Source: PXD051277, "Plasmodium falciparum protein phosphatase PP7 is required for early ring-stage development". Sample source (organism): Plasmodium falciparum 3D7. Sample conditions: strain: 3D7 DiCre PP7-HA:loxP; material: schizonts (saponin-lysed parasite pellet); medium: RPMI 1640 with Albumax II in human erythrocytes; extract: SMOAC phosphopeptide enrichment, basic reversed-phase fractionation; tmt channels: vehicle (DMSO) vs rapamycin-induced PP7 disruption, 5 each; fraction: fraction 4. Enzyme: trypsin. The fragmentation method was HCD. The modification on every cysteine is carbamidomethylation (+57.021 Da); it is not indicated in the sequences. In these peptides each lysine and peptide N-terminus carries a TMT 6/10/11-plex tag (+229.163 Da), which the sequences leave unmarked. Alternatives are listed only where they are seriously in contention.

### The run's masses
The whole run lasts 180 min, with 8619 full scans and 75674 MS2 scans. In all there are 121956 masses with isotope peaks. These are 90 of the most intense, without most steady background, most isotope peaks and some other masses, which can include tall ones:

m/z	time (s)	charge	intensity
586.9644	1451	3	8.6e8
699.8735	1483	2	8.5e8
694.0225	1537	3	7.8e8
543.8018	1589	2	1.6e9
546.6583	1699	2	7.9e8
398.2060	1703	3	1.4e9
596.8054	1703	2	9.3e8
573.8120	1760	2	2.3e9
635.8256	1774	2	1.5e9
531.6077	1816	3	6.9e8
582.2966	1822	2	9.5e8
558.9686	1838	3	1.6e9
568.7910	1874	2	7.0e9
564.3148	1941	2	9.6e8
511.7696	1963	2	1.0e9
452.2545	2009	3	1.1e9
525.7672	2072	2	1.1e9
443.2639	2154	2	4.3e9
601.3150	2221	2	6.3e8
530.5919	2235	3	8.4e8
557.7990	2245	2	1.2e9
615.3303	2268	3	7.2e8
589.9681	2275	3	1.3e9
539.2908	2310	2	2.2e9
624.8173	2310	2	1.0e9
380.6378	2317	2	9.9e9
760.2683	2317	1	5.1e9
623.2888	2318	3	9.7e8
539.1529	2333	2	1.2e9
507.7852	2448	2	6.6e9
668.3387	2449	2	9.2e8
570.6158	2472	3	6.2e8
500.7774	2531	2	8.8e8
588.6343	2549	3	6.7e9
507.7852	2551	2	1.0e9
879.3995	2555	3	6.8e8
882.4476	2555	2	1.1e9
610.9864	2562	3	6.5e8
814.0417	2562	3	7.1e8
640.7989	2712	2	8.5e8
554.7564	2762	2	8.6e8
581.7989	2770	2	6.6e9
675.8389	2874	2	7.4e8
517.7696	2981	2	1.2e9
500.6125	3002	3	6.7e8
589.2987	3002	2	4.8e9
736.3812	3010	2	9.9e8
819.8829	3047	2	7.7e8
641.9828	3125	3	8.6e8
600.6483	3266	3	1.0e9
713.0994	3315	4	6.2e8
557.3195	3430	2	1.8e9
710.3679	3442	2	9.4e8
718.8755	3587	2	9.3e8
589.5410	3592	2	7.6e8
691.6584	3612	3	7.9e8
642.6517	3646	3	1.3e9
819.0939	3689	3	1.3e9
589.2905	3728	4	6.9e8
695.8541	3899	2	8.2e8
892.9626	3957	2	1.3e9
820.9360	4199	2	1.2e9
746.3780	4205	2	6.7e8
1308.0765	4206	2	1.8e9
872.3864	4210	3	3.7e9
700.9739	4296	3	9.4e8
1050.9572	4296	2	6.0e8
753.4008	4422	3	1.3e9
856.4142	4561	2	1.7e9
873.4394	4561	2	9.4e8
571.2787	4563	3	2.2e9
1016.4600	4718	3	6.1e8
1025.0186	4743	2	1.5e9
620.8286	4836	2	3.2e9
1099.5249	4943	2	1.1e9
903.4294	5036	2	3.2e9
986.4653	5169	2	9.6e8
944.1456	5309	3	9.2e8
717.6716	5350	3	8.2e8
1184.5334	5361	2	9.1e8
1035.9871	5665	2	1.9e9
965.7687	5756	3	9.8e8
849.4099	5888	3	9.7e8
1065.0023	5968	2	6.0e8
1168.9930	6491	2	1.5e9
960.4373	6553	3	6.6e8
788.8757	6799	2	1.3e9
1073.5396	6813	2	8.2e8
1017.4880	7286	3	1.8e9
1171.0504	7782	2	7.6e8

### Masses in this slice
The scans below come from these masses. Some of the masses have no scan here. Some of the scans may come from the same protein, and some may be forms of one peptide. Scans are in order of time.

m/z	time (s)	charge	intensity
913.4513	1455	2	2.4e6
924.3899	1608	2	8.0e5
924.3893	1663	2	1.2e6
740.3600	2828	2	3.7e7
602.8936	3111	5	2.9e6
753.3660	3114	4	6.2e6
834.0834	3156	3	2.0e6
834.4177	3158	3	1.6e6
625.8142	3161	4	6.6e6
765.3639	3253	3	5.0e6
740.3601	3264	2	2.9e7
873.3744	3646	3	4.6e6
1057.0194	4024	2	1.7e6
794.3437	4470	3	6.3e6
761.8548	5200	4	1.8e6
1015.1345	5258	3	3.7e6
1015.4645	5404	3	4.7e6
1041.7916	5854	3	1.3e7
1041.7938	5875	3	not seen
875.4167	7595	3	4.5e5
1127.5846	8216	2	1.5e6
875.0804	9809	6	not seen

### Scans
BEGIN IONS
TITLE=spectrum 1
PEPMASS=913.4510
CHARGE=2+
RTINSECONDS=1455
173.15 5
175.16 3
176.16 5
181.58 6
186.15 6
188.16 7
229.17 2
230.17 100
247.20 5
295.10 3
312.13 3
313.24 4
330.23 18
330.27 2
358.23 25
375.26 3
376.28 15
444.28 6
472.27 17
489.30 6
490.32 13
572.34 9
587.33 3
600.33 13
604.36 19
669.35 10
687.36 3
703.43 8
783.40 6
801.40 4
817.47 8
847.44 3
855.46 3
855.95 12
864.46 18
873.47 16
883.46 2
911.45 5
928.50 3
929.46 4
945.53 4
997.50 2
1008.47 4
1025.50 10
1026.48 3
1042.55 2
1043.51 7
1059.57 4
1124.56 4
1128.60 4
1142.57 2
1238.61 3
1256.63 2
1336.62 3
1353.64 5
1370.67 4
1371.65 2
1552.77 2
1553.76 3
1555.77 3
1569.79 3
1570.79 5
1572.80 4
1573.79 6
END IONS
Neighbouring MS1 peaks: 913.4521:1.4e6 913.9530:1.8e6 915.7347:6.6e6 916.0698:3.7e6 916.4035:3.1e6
Fragment annotation:
376.28: y1
490.32: y2
604.36: y3
703.43: y4
817.47: y5
945.53: y6
1059.57: y7
358.23: b1
472.27: b2
600.33: b3
587.33: y3-NH3
928.50: y6-NH3
1042.55: y7-NH3
1128.60: y8-H3PO4
1336.62: y9-H2O
669.35: b4-H3PO4
783.40: b5-H3PO4
911.45: b6-H3PO4
1025.50: b7-H3PO4
1124.56: b8-H3PO4
1238.61: b9-H3PO4
330.23: a1
444.28: a2
572.34: a3
864.46: p-H3PO4^2
230.17: tag ion
Possible peptides:
- QNQS(+79.97)NQNVNNK (0.99)
Protein: Polyadenylate-binding protein-interacting protein 1, putative (PF3D7_1107300, Q8IIS9)

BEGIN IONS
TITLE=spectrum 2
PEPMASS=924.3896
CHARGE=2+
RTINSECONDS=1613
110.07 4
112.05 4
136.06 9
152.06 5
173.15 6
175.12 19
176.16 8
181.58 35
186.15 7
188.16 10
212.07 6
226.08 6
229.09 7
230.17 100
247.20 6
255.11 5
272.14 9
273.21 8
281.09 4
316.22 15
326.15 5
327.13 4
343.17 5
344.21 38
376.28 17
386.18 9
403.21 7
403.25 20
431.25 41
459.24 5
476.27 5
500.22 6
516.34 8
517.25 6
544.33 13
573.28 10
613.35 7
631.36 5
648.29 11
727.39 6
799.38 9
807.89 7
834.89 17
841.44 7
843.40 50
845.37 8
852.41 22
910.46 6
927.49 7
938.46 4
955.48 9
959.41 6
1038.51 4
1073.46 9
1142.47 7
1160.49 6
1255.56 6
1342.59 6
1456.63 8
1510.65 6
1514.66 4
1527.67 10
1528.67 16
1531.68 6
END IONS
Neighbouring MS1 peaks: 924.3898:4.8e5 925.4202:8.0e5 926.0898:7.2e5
Fragment annotation:
175.12: y1
403.21: y3
517.25: y4
648.29: y5
344.21: b1
431.25: b2
544.33: b3
272.14: y2-NH3
386.18: y3-NH3
500.22: y4-NH3
845.37: y7-CH4SO
959.41: y8-CH4SO
1073.46: y9-CH4SO
613.35: b4-H3PO4
727.39: b5-H3PO4
841.44: b6-H3PO4
955.48: b7-H3PO4
316.22: a1
403.25: a2
516.34: a3
230.17: tag ion
Possible peptides:
- NSIS(+79.97)NNNM(+15.99)MNNNR (0.90)
- NSIS(+79.97)NNNMM(+15.99)NNNR (0.05)
Protein: Polyadenylate-binding protein-interacting protein 1, putative (PF3D7_1107300, Q8IIS9)

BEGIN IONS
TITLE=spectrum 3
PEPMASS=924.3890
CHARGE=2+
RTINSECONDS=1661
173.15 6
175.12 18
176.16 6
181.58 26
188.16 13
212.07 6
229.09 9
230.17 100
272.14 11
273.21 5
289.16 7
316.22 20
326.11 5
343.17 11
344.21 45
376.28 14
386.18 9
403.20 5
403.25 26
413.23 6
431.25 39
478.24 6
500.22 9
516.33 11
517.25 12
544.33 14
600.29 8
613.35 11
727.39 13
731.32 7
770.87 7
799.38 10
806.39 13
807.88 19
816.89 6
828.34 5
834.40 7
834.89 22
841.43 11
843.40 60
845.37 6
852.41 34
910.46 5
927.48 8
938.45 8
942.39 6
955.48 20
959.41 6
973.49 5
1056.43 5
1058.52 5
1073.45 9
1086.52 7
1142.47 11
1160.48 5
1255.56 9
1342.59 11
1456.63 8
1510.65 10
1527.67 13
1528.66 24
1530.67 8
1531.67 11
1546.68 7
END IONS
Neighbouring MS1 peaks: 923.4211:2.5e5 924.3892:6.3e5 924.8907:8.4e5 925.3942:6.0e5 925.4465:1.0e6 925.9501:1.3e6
The same precursor as scan 2. A modification may sit on another residue here, which would move the fragments between the two sites. Shared peaks include scan 2's b1, b2, b3, y1, y3 and y4.
Fragment annotation:
175.12: y1
289.16: y2
403.20: y3
517.25: y4
344.21: b1
431.25: b2
544.33: b3
272.14: y2-NH3
386.18: y3-NH3
500.22: y4-NH3
600.29: y5-CH4SO
731.32: y6-CH4SO
845.37: y7-CH4SO
959.41: y8-CH4SO
1073.45: y9-CH4SO
413.23: b2-H2O
613.35: b4-H3PO4
727.39: b5-H3PO4
841.43: b6-H3PO4
955.48: b7-H3PO4
1086.52: b8-H3PO4
316.22: a1
403.25: a2
516.33: a3
230.17: tag ion
Possible peptides:
- NSIS(+79.97)NNNMM(+15.99)NNNR (0.80)
- NSIS(+79.97)NNNM(+15.99)MNNNR (0.15)
Protein: Polyadenylate-binding protein-interacting protein 1, putative (PF3D7_1107300, Q8IIS9)

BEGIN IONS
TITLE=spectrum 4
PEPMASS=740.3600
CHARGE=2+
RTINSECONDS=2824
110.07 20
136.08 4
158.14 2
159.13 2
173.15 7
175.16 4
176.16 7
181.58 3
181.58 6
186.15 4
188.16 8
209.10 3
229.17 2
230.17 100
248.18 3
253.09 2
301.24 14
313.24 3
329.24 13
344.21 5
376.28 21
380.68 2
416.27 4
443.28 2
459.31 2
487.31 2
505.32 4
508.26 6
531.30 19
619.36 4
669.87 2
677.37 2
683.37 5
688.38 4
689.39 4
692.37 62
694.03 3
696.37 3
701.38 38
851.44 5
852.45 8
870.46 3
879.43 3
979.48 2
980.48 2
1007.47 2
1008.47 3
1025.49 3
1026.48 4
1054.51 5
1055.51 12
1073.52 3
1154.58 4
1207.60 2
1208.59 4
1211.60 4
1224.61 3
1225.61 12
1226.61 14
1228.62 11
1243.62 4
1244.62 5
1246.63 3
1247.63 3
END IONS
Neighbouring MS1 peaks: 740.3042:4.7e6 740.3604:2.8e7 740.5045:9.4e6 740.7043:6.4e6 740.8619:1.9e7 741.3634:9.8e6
Fragment annotation:
376.28: y1
505.32: y2
619.36: y3
329.24: b1
416.27: b2
531.30: b3
487.31: y2-H2O
688.38: y4-H3PO4
851.44: y5-H3PO4
301.24: a1
136.08: immonium Y
230.17: tag ion
Possible peptides:
- VSDYS(+79.97)NEK (0.98)
Protein: Polyadenylate-binding protein-interacting protein 1, putative (PF3D7_1107300, Q8IIS9)

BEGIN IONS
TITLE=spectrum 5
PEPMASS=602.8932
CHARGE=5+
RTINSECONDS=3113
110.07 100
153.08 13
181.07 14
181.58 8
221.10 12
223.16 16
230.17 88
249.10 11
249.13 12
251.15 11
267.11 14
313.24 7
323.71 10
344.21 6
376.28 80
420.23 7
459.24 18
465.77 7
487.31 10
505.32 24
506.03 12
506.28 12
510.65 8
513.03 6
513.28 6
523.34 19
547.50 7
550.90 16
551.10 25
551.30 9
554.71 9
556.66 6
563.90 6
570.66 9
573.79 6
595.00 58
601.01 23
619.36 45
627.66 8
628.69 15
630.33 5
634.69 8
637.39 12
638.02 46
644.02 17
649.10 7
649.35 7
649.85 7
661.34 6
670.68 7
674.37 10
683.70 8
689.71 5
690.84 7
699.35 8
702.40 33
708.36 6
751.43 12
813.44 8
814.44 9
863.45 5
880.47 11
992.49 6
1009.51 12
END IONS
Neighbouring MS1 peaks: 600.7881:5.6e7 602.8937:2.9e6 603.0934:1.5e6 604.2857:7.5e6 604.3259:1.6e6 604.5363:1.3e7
Fragment annotation:
376.28: y1
505.32: y2
619.36: y3
344.21: b1
459.24: b2
465.77: b4^2
510.65: b7^3
487.31: y2-H2O
702.40: y4-CH4SO
110.07: immonium H
230.17: tag ion
Possible peptides:
- NDNKLEKS(+79.97)S(+79.97)DEHM(+15.99)NEK (0.90)
Protein: Polyadenylate-binding protein-interacting protein 1, putative (PF3D7_1107300, Q8IIS9)

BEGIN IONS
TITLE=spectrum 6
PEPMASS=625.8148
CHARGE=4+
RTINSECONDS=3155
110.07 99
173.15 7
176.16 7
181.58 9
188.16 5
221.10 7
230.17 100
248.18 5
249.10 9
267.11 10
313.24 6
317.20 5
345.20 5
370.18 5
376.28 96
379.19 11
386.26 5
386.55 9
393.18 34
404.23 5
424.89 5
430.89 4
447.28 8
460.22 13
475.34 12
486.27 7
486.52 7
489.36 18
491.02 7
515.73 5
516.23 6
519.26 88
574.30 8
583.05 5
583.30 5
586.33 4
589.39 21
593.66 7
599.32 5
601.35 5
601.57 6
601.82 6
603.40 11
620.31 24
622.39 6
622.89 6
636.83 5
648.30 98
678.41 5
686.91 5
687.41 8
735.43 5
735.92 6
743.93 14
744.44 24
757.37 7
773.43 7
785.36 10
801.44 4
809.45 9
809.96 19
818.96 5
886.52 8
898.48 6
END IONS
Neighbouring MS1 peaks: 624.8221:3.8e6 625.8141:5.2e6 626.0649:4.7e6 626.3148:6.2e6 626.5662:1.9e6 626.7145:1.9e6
Fragment annotation:
376.28: y1
475.34: y2
589.39: y3
317.20: b1
404.23: b2
519.26: b3
648.30: b4
785.36: b5
393.18: b5^2
515.73: b7^2
773.43: y5-H3PO4
886.52: y6-H3PO4
622.39: y7-H3PO4^2
686.91: y8-H3PO4^2
743.93: y9-H3PO4^2
809.45: y10-H3PO4^2
620.31: a4
757.37: a5
249.10: int. EH-H2O
267.11: int. EH
601.35: int. NEK
110.07: immonium H
230.17: tag ion
516.23: b7^2 iso1
622.89: y7-H3PO4^2 iso1
687.41: y8-H3PO4^2 iso1
744.44: y9-H3PO4^2 iso1
Possible peptides:
- SSDEHMNEKIS(+79.97)DNVK (0.99)
Protein: Polyadenylate-binding protein-interacting protein 1, putative (PF3D7_1107300, Q8IIS9)

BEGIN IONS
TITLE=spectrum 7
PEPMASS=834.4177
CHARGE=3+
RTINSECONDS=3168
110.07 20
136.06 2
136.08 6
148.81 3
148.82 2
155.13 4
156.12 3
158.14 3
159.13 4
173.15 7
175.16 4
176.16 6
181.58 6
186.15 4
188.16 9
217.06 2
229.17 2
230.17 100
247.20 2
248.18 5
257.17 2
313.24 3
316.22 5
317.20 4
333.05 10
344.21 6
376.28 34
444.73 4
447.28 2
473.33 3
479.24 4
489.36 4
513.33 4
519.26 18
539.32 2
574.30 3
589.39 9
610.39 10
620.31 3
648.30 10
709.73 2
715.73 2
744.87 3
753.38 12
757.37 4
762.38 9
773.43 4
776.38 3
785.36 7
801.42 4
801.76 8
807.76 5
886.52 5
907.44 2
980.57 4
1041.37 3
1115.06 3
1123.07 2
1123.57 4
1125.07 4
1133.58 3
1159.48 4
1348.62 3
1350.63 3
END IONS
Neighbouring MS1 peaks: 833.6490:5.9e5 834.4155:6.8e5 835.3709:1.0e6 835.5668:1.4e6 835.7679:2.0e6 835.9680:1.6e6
Fragment annotation:
376.28: y1
589.39: y3
317.20: b1
519.26: b3
648.30: b4
785.36: b5
1159.48: b8
773.43: y5-H3PO4
886.52: y6-H3PO4
907.44: b12-H3PO4^2
620.31: a4
757.37: a5
801.42: p-H3PO4^3
753.38: int. KIS(+79.97)D
110.07: immonium H
230.17: tag ion
801.76: p-H3PO4^3 iso1
Possible peptides:
- SSDEHMNEKIS(+79.97)DNVK selected as M+1 (0.99)
Protein: Polyadenylate-binding protein-interacting protein 1, putative (PF3D7_1107300, Q8IIS9)

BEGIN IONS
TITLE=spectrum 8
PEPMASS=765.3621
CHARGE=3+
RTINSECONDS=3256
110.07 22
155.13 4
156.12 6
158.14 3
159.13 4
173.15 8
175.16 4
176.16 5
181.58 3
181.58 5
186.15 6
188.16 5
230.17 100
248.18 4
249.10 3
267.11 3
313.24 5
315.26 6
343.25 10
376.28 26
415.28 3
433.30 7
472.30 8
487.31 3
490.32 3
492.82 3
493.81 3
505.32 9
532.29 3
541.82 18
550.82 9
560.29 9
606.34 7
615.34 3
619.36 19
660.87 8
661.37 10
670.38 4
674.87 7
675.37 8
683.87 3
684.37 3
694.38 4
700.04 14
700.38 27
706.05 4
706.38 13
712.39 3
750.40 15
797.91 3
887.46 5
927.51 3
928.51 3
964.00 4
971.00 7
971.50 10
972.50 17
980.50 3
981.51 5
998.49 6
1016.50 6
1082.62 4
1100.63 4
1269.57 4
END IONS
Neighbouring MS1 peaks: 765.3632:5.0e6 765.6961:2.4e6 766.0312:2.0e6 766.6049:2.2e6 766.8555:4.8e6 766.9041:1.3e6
Against scan 5, this peptide measures about 716.37 Da lighter. The peaks in common include scan 5's y1, y2 and y3.
Fragment annotation:
376.28: y1
505.32: y2
619.36: y3
750.40: y4
887.46: y5
1016.50: y6
343.25: b1
472.30: b2
415.28: b3^2
487.31: y2-H2O
998.49: y6-H2O
315.26: a1
110.07: immonium H
230.17: tag ion
Possible peptides:
- LEKS(+79.97)S(+79.97)DEHMNEK (0.99)
Protein: Polyadenylate-binding protein-interacting protein 1, putative (PF3D7_1107300, Q8IIS9)

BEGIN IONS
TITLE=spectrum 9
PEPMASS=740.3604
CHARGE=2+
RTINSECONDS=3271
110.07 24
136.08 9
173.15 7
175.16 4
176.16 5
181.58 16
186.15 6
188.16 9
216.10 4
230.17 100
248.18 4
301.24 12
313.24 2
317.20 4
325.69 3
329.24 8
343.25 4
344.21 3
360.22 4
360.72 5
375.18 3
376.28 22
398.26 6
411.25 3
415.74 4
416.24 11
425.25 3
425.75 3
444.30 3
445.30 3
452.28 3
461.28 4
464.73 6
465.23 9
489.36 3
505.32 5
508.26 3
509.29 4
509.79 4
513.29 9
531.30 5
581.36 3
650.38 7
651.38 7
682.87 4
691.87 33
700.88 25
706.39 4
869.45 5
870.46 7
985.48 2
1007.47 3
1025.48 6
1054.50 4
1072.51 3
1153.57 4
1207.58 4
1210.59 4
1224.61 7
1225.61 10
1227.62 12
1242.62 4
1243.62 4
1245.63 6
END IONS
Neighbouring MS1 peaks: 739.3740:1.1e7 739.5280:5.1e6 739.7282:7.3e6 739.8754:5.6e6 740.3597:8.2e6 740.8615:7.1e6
The same precursor as scan 4, but 7 min later. A modification may sit on another residue here, which would move the fragments between the two sites. The peaks in common include that scan's b1, y1 and y2.
Fragment annotation:
376.28: y1
505.32: y2
706.39: y4
869.45: y5
329.24: b1
398.26: b2-H3PO4
513.29: b3-H3PO4
301.24: a1
136.08: immonium Y
230.17: tag ion
Possible peptides:
- VS(+79.97)DYSNEK (0.90)
- VSDY(+79.97)SNEK (0.10)
Protein: Polyadenylate-binding protein-interacting protein 1, putative (PF3D7_1107300, Q8IIS9)

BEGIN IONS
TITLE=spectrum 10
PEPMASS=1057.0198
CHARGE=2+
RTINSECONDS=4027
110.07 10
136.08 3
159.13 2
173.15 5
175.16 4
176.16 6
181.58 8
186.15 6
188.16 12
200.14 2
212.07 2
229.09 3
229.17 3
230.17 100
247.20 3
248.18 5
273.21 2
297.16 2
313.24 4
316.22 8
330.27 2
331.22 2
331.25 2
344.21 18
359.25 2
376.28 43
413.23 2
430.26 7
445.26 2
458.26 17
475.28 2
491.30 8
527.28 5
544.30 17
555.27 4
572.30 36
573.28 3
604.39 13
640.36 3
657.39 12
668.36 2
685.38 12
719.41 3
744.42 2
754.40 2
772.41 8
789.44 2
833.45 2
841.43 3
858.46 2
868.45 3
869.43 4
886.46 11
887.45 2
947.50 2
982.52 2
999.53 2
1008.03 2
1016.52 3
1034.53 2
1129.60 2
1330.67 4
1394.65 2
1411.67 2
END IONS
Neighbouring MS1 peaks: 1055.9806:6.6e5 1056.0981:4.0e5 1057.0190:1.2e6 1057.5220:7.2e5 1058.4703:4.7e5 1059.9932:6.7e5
Fragment annotation:
376.28: y1
491.30: y2
604.39: y3
719.41: y4
833.45: y5
947.50: y6
344.21: b1
458.26: b2
572.30: b3
685.38: b4
772.41: b5
886.46: b6
359.25: y1-NH3
1016.52: y7-H3PO4
1129.60: y8-H3PO4
1330.67: y10-H3PO4
555.27: b3-NH3
668.36: b4-NH3
754.40: b5-H2O
868.45: b6-H2O
869.43: b6-NH3
982.52: b7-NH3
1411.67: b11-H3PO4
316.22: a1
430.26: a2
544.30: a3
657.39: a4
744.42: a5
858.46: a6
1008.03: p-H3PO4^2
229.09: int. NN
230.17: tag ion
Possible peptides:
- NNNISNIS(+79.97)NNDLDK (0.99)
Protein: Polyadenylate-binding protein-interacting protein 1, putative (PF3D7_1107300, Q8IIS9)

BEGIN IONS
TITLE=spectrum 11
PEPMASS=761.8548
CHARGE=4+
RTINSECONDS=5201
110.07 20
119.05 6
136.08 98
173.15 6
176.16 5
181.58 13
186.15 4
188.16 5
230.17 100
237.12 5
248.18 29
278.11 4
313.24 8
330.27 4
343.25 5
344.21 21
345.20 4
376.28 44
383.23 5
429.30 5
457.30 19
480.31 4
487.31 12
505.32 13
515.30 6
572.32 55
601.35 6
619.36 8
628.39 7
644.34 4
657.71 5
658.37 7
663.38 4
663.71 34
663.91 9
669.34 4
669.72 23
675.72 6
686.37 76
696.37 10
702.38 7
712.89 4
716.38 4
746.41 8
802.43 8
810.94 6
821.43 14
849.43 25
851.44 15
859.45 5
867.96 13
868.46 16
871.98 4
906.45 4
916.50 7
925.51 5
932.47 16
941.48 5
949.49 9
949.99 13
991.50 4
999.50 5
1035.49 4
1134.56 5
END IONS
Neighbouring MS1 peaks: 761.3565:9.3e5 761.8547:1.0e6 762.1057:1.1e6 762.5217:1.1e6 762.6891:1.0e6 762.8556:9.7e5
Fragment annotation:
376.28: y1
505.32: y2
619.36: y3
344.21: b1
457.30: b2
572.32: b3
686.37: b4
849.43: b5
487.31: y2-H2O
601.35: y3-H2O
851.44: y5-H3PO4
669.34: b4-NH3
932.47: b6-H2O
941.48: b12-H3PO4^2
429.30: a2
658.37: a4
821.43: a5
278.11: int. NY
136.08: immonium Y
230.17: tag ion
Possible peptides:
- NLDNYTYNEKVS(+79.97)DYS(+79.97)NEK selected as M+1 (0.45)
- NLDNYT(+79.97)YNEKVSDYS(+79.97)NEK selected as M+1 (0.30)
- NLDNYTY(+79.97)NEKVSDYS(+79.97)NEK selected as M+1 (0.15)
Protein: Polyadenylate-binding protein-interacting protein 1, putative (PF3D7_1107300, Q8IIS9)

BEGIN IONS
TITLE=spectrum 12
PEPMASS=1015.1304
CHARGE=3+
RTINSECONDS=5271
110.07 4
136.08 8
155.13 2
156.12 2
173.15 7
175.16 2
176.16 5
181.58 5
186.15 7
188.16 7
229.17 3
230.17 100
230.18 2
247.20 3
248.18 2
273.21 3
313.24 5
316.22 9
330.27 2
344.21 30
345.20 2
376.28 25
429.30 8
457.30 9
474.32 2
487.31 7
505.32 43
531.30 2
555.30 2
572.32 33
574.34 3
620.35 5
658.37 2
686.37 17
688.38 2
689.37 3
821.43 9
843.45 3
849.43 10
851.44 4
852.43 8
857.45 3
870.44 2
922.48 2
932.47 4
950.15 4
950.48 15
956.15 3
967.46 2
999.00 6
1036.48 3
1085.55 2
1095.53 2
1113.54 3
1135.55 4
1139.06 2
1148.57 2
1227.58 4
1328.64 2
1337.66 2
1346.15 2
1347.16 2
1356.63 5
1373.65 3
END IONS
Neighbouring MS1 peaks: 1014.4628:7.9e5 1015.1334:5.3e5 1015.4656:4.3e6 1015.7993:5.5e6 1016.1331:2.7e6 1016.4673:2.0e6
Fragment annotation:
376.28: y1
505.32: y2
344.21: b1
457.30: b2
572.32: b3
686.37: b4
849.43: b5
950.48: b6
1113.54: b7
1227.58: b8
1356.63: b9
857.45: b10^2
487.31: y2-H2O
688.38: y4-H3PO4
851.44: y5-H3PO4
555.30: b3-NH3
932.47: b6-H2O
1095.53: b7-H2O
999.00: b13-H3PO4^2
316.22: a1
429.30: a2
658.37: a4
821.43: a5
922.48: a6
1085.55: a7
1328.64: a9
136.08: immonium Y
230.17: tag ion
Possible peptides:
- NLDNYTYNEKVS(+79.97)DYS(+79.97)NEK (0.85)
Protein: Polyadenylate-binding protein-interacting protein 1, putative (PF3D7_1107300, Q8IIS9)

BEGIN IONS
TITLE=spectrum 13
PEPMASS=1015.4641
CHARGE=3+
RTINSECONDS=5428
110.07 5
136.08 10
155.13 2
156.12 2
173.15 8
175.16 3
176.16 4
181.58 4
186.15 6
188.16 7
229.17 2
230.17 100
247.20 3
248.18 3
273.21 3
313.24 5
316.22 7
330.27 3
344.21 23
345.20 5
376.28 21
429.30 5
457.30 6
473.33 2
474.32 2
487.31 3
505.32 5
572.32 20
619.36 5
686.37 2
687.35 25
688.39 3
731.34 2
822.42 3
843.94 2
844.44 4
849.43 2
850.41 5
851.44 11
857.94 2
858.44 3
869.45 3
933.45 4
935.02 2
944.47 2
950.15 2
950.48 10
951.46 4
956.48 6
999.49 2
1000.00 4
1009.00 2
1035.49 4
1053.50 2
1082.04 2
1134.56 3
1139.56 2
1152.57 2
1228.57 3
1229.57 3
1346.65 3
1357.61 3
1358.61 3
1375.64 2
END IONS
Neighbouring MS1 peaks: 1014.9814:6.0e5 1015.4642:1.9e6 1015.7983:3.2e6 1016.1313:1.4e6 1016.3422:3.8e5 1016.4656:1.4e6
Compared with scan 12, the neutral mass is about 1.00 Da heavier. Recurring here: that scan's b1, b2, b3, y1 and y2. Moved by the same mass: that scan's b5 to 850.41, b6 to 951.46.
Fragment annotation:
376.28: y1
505.32: y2
619.36: y3
869.45: y5
344.21: b1
457.30: b2
572.32: b3
687.35: b4
850.41: b5
951.46: b6
487.31: y2-H2O
688.39: y4-H2O
851.44: y5-H2O
1053.50: y7-H3PO4
1152.57: y8-H3PO4
933.45: b6-H2O
316.22: a1
429.30: a2
822.42: a5
136.08: immonium Y
230.17: tag ion
Possible peptides:
- NLDN(+0.98)YTY(+79.97)NEKVS(+79.97)DYSNEK (0.85)
Protein: Polyadenylate-binding protein-interacting protein 1, putative (PF3D7_1107300, Q8IIS9)

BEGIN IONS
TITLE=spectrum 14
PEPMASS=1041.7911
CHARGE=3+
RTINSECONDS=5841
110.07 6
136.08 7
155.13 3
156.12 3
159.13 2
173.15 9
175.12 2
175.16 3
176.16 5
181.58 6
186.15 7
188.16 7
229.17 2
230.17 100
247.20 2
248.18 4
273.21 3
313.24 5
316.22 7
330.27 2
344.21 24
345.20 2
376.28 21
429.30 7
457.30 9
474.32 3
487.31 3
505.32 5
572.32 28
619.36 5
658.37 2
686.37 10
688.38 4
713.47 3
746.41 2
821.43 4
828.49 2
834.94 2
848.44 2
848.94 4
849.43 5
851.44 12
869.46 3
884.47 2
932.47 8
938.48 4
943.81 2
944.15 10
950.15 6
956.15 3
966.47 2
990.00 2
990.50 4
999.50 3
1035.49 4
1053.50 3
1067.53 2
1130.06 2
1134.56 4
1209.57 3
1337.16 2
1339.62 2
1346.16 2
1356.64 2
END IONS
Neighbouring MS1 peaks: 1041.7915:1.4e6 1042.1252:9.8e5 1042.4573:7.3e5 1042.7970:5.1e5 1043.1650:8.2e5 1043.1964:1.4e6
Relative to scan 12, this peptide measures about 79.98 Da heavier. Shared peaks include that scan's b1, b2, b3, b4, b5, y1 and y2.
Fragment annotation:
376.28: y1
505.32: y2
619.36: y3
344.21: b1
457.30: b2
572.32: b3
686.37: b4
849.43: b5
487.31: y2-H2O
688.38: y4-H3PO4
851.44: y5-H3PO4
966.47: y6-H3PO4
932.47: b6-H3PO4
1209.57: b8-H3PO4
848.44: b10-H3PO4^2
316.22: a1
429.30: a2
658.37: a4
821.43: a5
136.08: immonium Y
230.17: tag ion
848.94: b10-H3PO4^2 iso1
Possible peptides:
- NLDNYT(+79.97)YNEKVS(+79.97)DYS(+79.97)NEK (0.85)
- NLDNYT(+79.97)Y(+79.97)NEKVSDYS(+79.97)NEK (0.10)
Protein: Polyadenylate-binding protein-interacting protein 1, putative (PF3D7_1107300, Q8IIS9)

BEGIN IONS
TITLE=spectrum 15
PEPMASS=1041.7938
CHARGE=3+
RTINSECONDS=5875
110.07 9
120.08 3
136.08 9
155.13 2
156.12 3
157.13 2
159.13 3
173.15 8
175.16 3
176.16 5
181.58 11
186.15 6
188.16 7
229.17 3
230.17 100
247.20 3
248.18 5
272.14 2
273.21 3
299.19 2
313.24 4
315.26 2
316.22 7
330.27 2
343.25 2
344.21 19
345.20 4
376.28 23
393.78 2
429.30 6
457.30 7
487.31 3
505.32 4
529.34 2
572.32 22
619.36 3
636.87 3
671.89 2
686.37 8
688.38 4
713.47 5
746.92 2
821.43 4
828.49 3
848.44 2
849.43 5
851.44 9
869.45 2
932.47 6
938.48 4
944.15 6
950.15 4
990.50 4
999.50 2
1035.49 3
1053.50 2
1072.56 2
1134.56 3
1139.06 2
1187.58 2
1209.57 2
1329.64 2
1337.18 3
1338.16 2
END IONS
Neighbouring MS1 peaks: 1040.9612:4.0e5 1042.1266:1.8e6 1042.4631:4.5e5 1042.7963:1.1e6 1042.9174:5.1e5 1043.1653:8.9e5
Same precursor as scan 14. Recurring here: scan 14's b1, b2, b3, b4, b5, y1, y2 and y3.
Fragment annotation:
376.28: y1
505.32: y2
619.36: y3
344.21: b1
457.30: b2
572.32: b3
686.37: b4
849.43: b5
487.31: y2-H2O
688.38: y4-H3PO4
851.44: y5-H3PO4
932.47: b6-H3PO4
1209.57: b8-H3PO4
848.44: b10-H3PO4^2
316.22: a1
429.30: a2
821.43: a5
136.08: immonium Y
230.17: tag ion
Possible peptides:
- NLDNYT(+79.97)YNEKVS(+79.97)DYS(+79.97)NEK (0.90)
- NLDNYT(+79.97)Y(+79.97)NEKVSDYS(+79.97)NEK (0.05)
Protein: Polyadenylate-binding protein-interacting protein 1, putative (PF3D7_1107300, Q8IIS9)

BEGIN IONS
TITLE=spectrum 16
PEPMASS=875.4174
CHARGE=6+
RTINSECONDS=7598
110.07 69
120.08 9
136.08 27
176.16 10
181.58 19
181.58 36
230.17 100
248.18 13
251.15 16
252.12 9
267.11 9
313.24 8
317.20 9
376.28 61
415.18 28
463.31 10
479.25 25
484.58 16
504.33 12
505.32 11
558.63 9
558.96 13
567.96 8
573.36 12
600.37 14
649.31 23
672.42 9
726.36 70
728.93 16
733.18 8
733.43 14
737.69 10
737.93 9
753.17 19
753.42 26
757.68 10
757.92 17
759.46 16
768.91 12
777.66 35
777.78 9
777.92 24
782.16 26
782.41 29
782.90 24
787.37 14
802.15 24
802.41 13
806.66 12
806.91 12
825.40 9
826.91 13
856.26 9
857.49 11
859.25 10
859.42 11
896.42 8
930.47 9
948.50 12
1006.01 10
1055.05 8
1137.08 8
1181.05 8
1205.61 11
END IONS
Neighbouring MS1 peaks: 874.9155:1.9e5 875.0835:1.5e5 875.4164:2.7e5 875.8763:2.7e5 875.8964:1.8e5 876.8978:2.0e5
Fragment annotation:
376.28: y1
504.33: y2
479.25: b6^2
726.36: b10^2
484.58: b10^3
782.90: b11^2
567.96: b12^3
649.31: b14^3
787.37: b18^3
573.36: y3-H3PO4
672.42: y4-H3PO4
759.46: y5-H3PO4
1055.05: y14-H3PO4^2
415.18: int. EDLG
110.07: immonium H
136.08: immonium Y
230.17: tag ion
Possible peptides:
- NNVREDLHEDLHEDLGEDLHEHYVDNKEDQYESVS(+79.97)QK selected as M+2 (0.85)
Protein: Polyadenylate-binding protein-interacting protein 1, putative (PF3D7_1107300, Q8IIS9)

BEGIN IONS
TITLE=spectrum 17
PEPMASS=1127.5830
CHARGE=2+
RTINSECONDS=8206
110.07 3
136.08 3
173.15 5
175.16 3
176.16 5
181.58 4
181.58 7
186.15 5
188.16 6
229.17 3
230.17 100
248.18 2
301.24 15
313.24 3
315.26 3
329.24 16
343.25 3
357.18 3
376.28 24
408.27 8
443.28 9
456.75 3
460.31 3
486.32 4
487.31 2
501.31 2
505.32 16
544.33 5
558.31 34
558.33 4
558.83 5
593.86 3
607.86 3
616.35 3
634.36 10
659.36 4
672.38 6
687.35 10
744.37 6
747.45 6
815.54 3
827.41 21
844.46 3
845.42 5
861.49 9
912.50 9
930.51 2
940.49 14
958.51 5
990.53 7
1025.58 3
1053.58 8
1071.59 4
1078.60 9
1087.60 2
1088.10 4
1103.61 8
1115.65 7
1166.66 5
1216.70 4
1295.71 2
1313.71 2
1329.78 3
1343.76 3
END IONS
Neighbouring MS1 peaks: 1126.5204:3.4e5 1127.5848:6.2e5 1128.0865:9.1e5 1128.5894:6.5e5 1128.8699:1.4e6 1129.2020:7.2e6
Fragment annotation:
376.28: y1
505.32: y2
634.36: y3
747.45: y4
861.49: y5
990.53: y6
1103.61: y7
1216.70: y8
1329.78: y9
329.24: b1
443.28: b2
558.31: b3
687.35: b4
744.37: b5
487.31: y2-H2O
616.35: y3-H2O
844.46: y5-NH3
827.41: b6-H3PO4
940.49: b7-H3PO4
1053.58: b8-H3PO4
1166.66: b9-H3PO4
1295.71: b10-H3PO4
301.24: a1
659.36: a4
1078.60: p-H3PO4^2
357.18: int. LEN
230.17: tag ion
Possible peptides:
- VNDEGT(+79.97)LLLENLEEK (0.99)
Protein: Polyadenylate-binding protein-interacting protein 1, putative (PF3D7_1107300, Q8IIS9)

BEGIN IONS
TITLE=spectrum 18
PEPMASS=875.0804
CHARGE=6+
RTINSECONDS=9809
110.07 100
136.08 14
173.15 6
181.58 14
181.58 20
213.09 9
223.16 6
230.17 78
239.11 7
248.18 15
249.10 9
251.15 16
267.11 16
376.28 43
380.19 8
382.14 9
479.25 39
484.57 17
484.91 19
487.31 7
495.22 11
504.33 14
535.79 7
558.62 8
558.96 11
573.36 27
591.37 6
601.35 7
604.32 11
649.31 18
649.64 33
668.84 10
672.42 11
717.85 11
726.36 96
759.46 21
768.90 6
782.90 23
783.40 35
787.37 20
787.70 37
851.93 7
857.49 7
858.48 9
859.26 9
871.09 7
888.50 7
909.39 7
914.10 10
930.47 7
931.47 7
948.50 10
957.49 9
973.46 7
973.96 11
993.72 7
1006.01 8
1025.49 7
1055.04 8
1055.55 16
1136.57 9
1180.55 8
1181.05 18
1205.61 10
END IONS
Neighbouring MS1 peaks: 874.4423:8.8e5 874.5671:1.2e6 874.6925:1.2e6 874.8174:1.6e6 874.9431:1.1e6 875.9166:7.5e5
Fragment annotation:
376.28: y1
504.33: y2
957.49: b6
479.25: b6^2
535.79: b7^2
604.32: b8^2
668.84: b9^2
726.36: b10^2
484.57: b10^3
782.90: b11^2
973.46: b14^2
649.31: b14^3
1180.55: b18^2
787.37: b18^3
487.31: y2-NH3
573.36: y3-H3PO4
672.42: y4-H3PO4
759.46: y5-H3PO4
888.50: y6-H3PO4
1055.04: y14-H3PO4^2
1136.57: y15-H3PO4^2
717.85: b10-NH3^2
223.16: int. LH-CO
239.11: int. HE-CO
249.10: int. HE-H2O
251.15: int. LH
267.11: int. HE
380.19: int. LHE
382.14: int. HED
495.22: int. EDLH
601.35: int. NKE
110.07: immonium H
136.08: immonium Y
230.17: tag ion
484.91: b10^3 iso1
649.64: b14^3 iso1
783.40: b11^2 iso1
787.70: b18^3 iso1
973.96: b14^2 iso1
1055.55: y14-H3PO4^2 iso1
1181.05: b18^2 iso1
Possible peptides:
- NNVREDLHEDLHEDLGEDLHEHYVDNKEDQYESVS(+79.97)QK (0.75)
- NNVREDLHEDLHEDLGEDLHEHYVDNKEDQYES(+79.97)VSQK (0.10)
Protein: Polyadenylate-binding protein-interacting protein 1, putative (PF3D7_1107300, Q8IIS9)

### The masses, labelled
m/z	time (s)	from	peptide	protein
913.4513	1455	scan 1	QNQS(+79.97)NQNVNNK	Polyadenylate-binding protein-interacting protein 1, putative (Q8IIS9)
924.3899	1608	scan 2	NSIS(+79.97)NNNM(+15.99)MNNNR (site uncertain)	Polyadenylate-binding protein-interacting protein 1, putative (Q8IIS9)
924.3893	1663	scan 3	NSIS(+79.97)NNNMM(+15.99)NNNR (site uncertain)	Polyadenylate-binding protein-interacting protein 1, putative (Q8IIS9)
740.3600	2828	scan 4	VSDYS(+79.97)NEK	Polyadenylate-binding protein-interacting protein 1, putative (Q8IIS9)
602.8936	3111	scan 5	NDNKLEKS(+79.97)S(+79.97)DEHM(+15.99)NEK	Polyadenylate-binding protein-interacting protein 1, putative (Q8IIS9)
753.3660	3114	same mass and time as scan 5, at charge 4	NDNKLEKS(+79.97)S(+79.97)DEHM(+15.99)NEK	Polyadenylate-binding protein-interacting protein 1, putative (Q8IIS9)
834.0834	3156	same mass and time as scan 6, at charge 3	SSDEHMNEKIS(+79.97)DNVK	Polyadenylate-binding protein-interacting protein 1, putative (Q8IIS9)
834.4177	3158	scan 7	SSDEHMNEKIS(+79.97)DNVK selected as M+1	Polyadenylate-binding protein-interacting protein 1, putative (Q8IIS9)
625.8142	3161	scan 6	SSDEHMNEKIS(+79.97)DNVK	Polyadenylate-binding protein-interacting protein 1, putative (Q8IIS9)
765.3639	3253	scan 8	LEKS(+79.97)S(+79.97)DEHMNEK	Polyadenylate-binding protein-interacting protein 1, putative (Q8IIS9)
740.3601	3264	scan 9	VS(+79.97)DYSNEK (site uncertain)	Polyadenylate-binding protein-interacting protein 1, putative (Q8IIS9)
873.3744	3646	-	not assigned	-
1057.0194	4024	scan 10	NNNISNIS(+79.97)NNDLDK	Polyadenylate-binding protein-interacting protein 1, putative (Q8IIS9)
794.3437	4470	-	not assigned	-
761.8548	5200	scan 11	NLDNYTYNEKVS(+79.97)DYS(+79.97)NEK selected as M+1 (site uncertain)	Polyadenylate-binding protein-interacting protein 1, putative (Q8IIS9)
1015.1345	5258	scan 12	NLDNYTYNEKVS(+79.97)DYS(+79.97)NEK	Polyadenylate-binding protein-interacting protein 1, putative (Q8IIS9)
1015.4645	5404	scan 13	NLDN(+0.98)YTY(+79.97)NEKVS(+79.97)DYSNEK	Polyadenylate-binding protein-interacting protein 1, putative (Q8IIS9)
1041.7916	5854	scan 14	NLDNYT(+79.97)YNEKVS(+79.97)DYS(+79.97)NEK (site uncertain)	Polyadenylate-binding protein-interacting protein 1, putative (Q8IIS9)
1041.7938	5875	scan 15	NLDNYT(+79.97)YNEKVS(+79.97)DYS(+79.97)NEK (site uncertain)	Polyadenylate-binding protein-interacting protein 1, putative (Q8IIS9)
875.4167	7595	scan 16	NNVREDLHEDLHEDLGEDLHEHYVDNKEDQYESVS(+79.97)QK selected as M+2	Polyadenylate-binding protein-interacting protein 1, putative (Q8IIS9)
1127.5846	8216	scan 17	VNDEGT(+79.97)LLLENLEEK	Polyadenylate-binding protein-interacting protein 1, putative (Q8IIS9)
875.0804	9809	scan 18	NNVREDLHEDLHEDLGEDLHEHYVDNKEDQYESVS(+79.97)QK (site uncertain)	Polyadenylate-binding protein-interacting protein 1, putative (Q8IIS9)

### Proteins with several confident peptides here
- Scans 1, 2, 3, 4, 5, 6, 7, 8, 9, 10, 11, 12, 13, 14, 15, 16, 17 and 18: 10 peptides of Polyadenylate-binding protein-interacting protein 1, putative (PF3D7_1107300, Q8IIS9). These scans cover residues 2049-2103, 2291-2327, 2404-2416, 2516-2526 and 3138-3151 of its 3334 residues.